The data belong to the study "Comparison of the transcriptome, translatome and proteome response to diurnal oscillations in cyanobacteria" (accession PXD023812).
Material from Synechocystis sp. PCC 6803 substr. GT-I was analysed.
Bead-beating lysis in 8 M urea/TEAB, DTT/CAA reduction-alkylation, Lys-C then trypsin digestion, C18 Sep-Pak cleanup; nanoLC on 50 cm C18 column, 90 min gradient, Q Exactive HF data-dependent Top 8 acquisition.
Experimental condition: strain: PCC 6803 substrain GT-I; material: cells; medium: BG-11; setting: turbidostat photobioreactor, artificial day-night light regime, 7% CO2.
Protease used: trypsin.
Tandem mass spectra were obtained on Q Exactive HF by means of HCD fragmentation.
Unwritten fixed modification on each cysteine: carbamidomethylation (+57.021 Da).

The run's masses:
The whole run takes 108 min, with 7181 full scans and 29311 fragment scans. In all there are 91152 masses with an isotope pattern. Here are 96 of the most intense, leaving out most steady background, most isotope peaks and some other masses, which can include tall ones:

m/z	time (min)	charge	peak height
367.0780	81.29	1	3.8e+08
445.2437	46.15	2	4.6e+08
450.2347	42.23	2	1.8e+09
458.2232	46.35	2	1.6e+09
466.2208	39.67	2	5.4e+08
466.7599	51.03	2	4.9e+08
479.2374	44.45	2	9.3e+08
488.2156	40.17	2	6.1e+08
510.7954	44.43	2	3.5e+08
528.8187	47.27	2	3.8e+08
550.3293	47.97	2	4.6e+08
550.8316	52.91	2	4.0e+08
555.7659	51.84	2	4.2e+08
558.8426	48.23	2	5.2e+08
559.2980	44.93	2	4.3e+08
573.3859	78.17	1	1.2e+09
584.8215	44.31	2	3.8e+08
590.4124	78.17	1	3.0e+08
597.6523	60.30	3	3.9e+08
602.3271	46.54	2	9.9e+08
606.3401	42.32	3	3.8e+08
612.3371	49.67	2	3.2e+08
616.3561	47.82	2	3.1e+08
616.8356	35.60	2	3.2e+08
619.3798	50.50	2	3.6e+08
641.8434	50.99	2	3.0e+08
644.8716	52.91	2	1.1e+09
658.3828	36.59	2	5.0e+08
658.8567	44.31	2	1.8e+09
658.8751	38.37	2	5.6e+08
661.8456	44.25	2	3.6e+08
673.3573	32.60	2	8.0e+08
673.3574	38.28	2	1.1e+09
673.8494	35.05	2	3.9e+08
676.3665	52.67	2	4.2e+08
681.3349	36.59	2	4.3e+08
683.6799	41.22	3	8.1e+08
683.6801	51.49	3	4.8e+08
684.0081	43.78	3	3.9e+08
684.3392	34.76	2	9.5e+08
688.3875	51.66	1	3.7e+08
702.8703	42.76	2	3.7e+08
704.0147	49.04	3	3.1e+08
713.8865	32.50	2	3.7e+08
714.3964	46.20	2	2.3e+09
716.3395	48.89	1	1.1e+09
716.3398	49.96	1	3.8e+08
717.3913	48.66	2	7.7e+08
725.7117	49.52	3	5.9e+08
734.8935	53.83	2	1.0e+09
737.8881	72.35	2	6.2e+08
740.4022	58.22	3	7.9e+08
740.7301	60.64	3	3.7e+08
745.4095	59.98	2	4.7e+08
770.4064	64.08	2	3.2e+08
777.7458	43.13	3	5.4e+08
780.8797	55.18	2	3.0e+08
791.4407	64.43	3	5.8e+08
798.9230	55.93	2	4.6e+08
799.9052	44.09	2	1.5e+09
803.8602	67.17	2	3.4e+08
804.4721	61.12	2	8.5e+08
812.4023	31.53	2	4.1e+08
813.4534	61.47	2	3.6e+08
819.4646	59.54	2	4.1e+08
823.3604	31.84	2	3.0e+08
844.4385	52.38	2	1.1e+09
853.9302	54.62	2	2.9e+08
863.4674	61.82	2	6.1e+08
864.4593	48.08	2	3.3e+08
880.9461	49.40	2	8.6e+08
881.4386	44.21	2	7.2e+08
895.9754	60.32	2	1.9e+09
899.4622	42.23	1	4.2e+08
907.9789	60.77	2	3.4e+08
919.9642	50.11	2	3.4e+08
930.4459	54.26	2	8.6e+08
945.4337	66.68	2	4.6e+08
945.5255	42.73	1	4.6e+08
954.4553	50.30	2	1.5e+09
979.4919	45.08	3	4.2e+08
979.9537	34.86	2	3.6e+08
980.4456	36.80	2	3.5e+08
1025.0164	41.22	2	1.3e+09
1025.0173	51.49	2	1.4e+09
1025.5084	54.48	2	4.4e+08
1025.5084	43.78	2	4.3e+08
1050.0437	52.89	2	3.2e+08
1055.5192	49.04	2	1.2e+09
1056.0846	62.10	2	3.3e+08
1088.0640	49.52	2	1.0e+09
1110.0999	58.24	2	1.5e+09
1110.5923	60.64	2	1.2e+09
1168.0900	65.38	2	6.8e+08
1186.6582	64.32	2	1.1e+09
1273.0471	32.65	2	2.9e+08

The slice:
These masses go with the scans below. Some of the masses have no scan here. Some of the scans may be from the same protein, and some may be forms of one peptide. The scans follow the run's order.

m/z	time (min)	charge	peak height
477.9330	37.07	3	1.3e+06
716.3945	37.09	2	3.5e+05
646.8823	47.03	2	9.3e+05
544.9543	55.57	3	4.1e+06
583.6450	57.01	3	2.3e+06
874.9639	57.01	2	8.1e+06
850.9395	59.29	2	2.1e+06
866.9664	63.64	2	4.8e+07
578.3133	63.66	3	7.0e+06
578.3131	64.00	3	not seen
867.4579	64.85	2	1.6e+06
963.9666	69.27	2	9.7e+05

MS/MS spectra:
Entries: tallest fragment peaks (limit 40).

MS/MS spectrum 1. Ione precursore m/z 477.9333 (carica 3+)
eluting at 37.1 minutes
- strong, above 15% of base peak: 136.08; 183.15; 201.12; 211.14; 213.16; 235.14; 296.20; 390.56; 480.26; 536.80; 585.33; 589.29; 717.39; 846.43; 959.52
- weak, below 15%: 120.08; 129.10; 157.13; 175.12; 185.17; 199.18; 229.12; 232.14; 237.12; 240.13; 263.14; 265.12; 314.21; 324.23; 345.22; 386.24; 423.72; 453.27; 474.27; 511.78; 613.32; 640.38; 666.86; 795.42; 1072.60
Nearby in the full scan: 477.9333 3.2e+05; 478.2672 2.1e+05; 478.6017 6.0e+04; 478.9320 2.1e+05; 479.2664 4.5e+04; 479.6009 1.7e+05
Identified fragments:
ion	m/z
immonium Y	136.08
y10^2+	585.33
a2	235.14
internal PL-CO	183.15
y10^3+	390.56
internal PL	211.14
y9^2+	536.80
y8	959.52
y8^2+	480.26
y6	717.39
y7	846.43
y5	589.29
y4	474.27
b2	263.14
y3	345.22
internal PLL	324.23
y9	1072.60
y7^2+	423.72
y11^2+	666.86
y1	175.12
y2	232.14
internal PLLE	453.27
Putative peptide: VYPLLEKDELGR
Match probability: 99%
Other candidates: nothing close
From: Thylakoid-associated protein slr0729 (slr0729, P72673)

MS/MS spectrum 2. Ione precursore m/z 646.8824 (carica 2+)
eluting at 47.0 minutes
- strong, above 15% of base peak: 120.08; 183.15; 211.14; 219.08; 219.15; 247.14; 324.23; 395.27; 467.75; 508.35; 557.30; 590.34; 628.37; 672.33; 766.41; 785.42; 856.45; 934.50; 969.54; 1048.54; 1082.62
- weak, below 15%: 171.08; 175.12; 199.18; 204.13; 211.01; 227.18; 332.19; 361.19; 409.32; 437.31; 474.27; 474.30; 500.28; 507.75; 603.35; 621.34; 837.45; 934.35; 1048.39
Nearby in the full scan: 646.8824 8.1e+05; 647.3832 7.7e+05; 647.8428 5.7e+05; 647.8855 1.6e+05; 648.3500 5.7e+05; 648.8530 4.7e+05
Identified fragments:
ion	m/z
b2	211.14
y10	856.45
b3	324.23
a2	183.15
y11	969.54
y7	557.30
y9	785.42
y8	672.33
internal PIIA	395.27
y12	1082.62
y13^2+	590.34
b5	508.35
b4	437.31
a4	409.32
internal II-CO	199.18
y4	332.19
y6	500.28
y2	204.13
internal II	227.18
Putative peptide: LPIIAIDGPAGAGK
Match probability: 99%
Other candidates: nothing close
From: Bifunctional pantoate ligase/cytidylate kinase (panC/cmk, Q55074)
Apparently also in the isolation window: FVNPAYEVLSR, 2+, precursor 647.84. Ions: y1 175.12, b2 247.14, b3 361.19, y4 474.30, y5 603.35, y6 766.41, y7 837.45, y8 934.50, y9 1048.54

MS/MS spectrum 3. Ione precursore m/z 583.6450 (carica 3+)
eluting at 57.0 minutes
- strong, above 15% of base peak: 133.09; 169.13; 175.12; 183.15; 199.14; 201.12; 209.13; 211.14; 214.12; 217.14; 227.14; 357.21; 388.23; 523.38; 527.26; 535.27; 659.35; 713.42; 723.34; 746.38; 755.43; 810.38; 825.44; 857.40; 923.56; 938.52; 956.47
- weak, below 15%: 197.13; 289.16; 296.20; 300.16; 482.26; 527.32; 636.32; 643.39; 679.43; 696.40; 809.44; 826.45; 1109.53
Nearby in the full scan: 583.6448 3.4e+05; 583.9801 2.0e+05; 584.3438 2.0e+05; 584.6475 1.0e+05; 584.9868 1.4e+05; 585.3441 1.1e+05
Identified fragments:
ion	m/z
y7	810.38
b2	214.12
y7-CH4SO	746.38
y15^2+	825.44
y6	723.34
y12-H2O^2+	659.35
y1	175.12
y4	535.27
b7	755.43
y3	388.23
y5	636.32
y2	289.16
internal LDA	300.16
b5	527.32
y10	1109.53
b8-NH3	809.44
Putative peptide: VNISLLDALSSTM[Oxidation]VNR
Match probability: 99%
Other candidates: nothing close
From: Thylakoid-associated protein slr0729 (slr0729, P72673)

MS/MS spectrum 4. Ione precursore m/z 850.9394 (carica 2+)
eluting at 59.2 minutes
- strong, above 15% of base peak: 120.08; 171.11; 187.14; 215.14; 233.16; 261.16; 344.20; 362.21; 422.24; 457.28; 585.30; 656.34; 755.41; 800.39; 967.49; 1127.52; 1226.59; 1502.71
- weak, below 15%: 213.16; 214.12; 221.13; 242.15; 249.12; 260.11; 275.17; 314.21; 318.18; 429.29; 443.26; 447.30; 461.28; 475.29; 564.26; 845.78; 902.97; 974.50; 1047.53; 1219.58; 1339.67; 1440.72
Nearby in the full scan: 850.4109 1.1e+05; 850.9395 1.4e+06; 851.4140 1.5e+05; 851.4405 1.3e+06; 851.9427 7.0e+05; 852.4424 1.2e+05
Identified fragments:
ion	m/z
y9	967.49
y10	1127.52
b3-H2O	344.20
y11	1226.59
b3	362.21
b2	261.16
a2	233.16
b4-H2O	457.28
immonium F	120.08
internal TI-CO	187.14
y4	422.24
internal TI	215.14
internal VA	171.11
y5	585.30
y6	656.34
y7	755.41
y13	1440.72
y12	1339.67
y10^2+	564.26
internal FTIV	461.28
internal TIV	314.21
a4	447.30
internal FT	249.12
y3	275.17
internal VC	260.11
internal FT-CO	221.13
b4	475.29
internal IV	213.16
Putative peptide: LFTIVCPDVAYFGAK
Match probability: 99%
Other candidates: nothing close
From: Bifunctional pantoate ligase/cytidylate kinase (panC/cmk, Q55074)

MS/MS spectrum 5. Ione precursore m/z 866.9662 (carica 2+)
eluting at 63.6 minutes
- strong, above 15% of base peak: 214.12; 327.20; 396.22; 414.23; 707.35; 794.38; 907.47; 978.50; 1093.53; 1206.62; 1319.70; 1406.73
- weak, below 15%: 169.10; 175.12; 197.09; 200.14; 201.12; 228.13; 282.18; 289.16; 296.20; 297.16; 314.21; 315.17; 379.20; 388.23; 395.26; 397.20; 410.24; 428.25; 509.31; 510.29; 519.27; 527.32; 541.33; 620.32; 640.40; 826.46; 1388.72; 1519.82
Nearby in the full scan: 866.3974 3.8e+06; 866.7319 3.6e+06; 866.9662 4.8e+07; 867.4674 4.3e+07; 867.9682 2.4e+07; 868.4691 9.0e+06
Relative to scan 3, the neutral mass is about 16.00 Da lighter. Shared peaks include that scan's b2, b5, y1, y2 and y3. Moved by the same mass: scan 3's y4 to 519.27, y5 to 620.32, y6 to 707.35, y7 to 794.38, y10 to 1093.53.
Identified fragments:
ion	m/z
y10	1093.53
y11	1206.62
b2	214.12
y7	794.38
y13	1406.73
y9	978.50
y8	907.47
b4-H2O	396.22
y12	1319.70
y6	707.35
b3	327.20
b4	414.23
y2	289.16
y5	620.32
b5-H2O	509.31
y14	1519.82
internal IS	201.12
b5	527.32
y4	519.27
internal ISL-H2O	296.20
internal NI-CO	200.14
b2-NH3	197.09
internal NI	228.13
y1	175.12
internal ISL	314.21
internal NIS-H2O	297.16
b8	826.46
b5-NH3	510.29
y3	388.23
internal NISL	428.25
b6	640.40
internal NIS	315.17
y13-H2O	1388.72
Putative peptide: VNISLLDALSSTMVNR
Match probability: 99%
Other candidates: nothing close
From: Thylakoid-associated protein slr0729 (slr0729, P72673)

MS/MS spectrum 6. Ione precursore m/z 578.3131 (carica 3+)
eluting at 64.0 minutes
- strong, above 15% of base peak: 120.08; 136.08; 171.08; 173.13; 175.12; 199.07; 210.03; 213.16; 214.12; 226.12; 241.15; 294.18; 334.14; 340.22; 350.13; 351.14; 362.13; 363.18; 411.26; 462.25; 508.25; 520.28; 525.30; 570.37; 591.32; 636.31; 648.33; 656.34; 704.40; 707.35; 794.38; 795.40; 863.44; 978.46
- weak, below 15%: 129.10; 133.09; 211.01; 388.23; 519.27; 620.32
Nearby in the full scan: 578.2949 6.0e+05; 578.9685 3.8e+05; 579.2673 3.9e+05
The same neutral mass as scan 5, in a different charge state and at about the same time. The peaks in common include that scan's b2, y1, y3, y4, y5, y6 and y7.
Identified fragments:
ion	m/z
y6	707.35
y7	794.38
b2	214.12
y1	175.12
y3	388.23
y4	519.27
y5	620.32
Putative peptide: VNISLLDALSSTMVNR
Match probability: 90%
Other candidates: nothing close
From: Thylakoid-associated protein slr0729 (slr0729, P72673)

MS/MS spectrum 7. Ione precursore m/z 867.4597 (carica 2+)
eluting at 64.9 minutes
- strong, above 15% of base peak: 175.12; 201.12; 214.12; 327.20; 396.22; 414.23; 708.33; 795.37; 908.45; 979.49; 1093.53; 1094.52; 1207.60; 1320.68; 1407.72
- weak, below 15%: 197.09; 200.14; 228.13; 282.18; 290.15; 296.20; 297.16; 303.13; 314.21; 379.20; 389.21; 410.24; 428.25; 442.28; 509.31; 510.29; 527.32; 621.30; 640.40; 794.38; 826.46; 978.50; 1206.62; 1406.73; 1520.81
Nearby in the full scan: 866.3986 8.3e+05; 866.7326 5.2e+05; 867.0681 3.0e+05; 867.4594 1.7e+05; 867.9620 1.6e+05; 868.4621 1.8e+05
Compared with scan 5, the neutral mass is about 0.99 Da heavier. The peaks in common include scan 5's b2, b3, b4, b5, b6, b8 and y1. Moved by the same mass: scan 5's y2 to 290.15, y3 to 389.21, y5 to 621.30, y6 to 708.33, y7 to 795.37.
Identified fragments:
ion	m/z
b2	214.12
y10	1094.52
y11	1207.60
y7	795.37
y13	1407.72
y9	979.49
y8	908.45
y12	1320.68
b4-H2O	396.22
y1	175.12
y6	708.33
b3	327.20
b4	414.23
internal IS	201.12
b5-H2O	509.31
b5	527.32
y14	1520.81
internal NI	228.13
b2-NH3	197.09
b8	826.46
y2	290.15
internal ISL-H2O	296.20
internal NISL	428.25
b6	640.40
internal NI-CO	200.14
internal ISL	314.21
y5	621.30
y3	389.21
b5-NH3	510.29
Putative peptide: VNISLLDALSSTMVN[Deamidated]R
Match probability: 99%
Other candidates: nothing close
From: Thylakoid-associated protein slr0729 (slr0729, P72673)

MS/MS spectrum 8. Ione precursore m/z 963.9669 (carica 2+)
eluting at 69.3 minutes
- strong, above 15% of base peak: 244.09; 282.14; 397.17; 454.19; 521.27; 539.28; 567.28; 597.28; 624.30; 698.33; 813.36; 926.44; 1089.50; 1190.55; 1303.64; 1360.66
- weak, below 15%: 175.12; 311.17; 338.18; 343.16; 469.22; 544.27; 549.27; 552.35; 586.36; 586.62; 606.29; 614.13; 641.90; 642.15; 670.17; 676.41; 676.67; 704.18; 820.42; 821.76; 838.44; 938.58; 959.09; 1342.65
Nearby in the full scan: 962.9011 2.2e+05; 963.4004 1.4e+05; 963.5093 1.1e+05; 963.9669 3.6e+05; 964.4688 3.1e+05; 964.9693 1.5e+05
Identified fragments:
ion	m/z
y10	1190.55
y12	1360.66
b5	454.19
b7	624.30
internal ADG	244.09
y9	1089.50
y6	698.33
y7	813.36
y8	926.44
b6	567.28
y11	1303.64
a6	539.28
y5	597.28
b4	397.17
b3	282.14
y1	175.12
b7-H2O	606.29
y2	338.18
b9-H2O	820.42
y3	469.22
b6-H2O	549.27
y12-H2O	1342.65
internal VADG	343.16
b9	838.44
Putative peptide: [Gln->pyro-Glu]-QVADGLGLTYLDTGAMYR
Match probability: 99%
Other candidates: nothing close
From: Bifunctional pantoate ligase/cytidylate kinase (panC/cmk, Q55074)

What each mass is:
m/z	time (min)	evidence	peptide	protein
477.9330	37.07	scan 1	VYPLLEKDELGR	slr0729
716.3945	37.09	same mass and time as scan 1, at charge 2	VYPLLEKDELGR	slr0729
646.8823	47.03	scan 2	LPIIAIDGPAGAGK	panC/cmk
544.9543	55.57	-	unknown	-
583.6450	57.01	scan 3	VNISLLDALSSTM[Oxidation]VNR	slr0729
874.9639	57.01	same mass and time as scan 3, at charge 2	VNISLLDALSSTM[Oxidation]VNR	slr0729
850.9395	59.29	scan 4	LFTIVCPDVAYFGAK	panC/cmk
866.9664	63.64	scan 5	VNISLLDALSSTMVNR	slr0729
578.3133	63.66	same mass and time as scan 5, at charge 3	VNISLLDALSSTMVNR	slr0729
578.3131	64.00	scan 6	VNISLLDALSSTMVNR	slr0729
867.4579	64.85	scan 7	VNISLLDALSSTMVN[Deamidated]R	slr0729
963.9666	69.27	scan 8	[Gln->pyro-Glu]-QVADGLGLTYLDTGAMYR	panC/cmk

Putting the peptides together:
- Scans 1, 3, 5, 6 and 7: 2 peptides of Thylakoid-associated protein slr0729 (slr0729, P72673). These scans cover residues 43-54 and 73-88 of its 101 residues.
- Scans 2, 4 and 8: 3 peptides of Bifunctional pantoate ligase/cytidylate kinase (panC/cmk, Q55074). These scans cover residues 138-152, 289-302 and 308-325 of its 513 residues.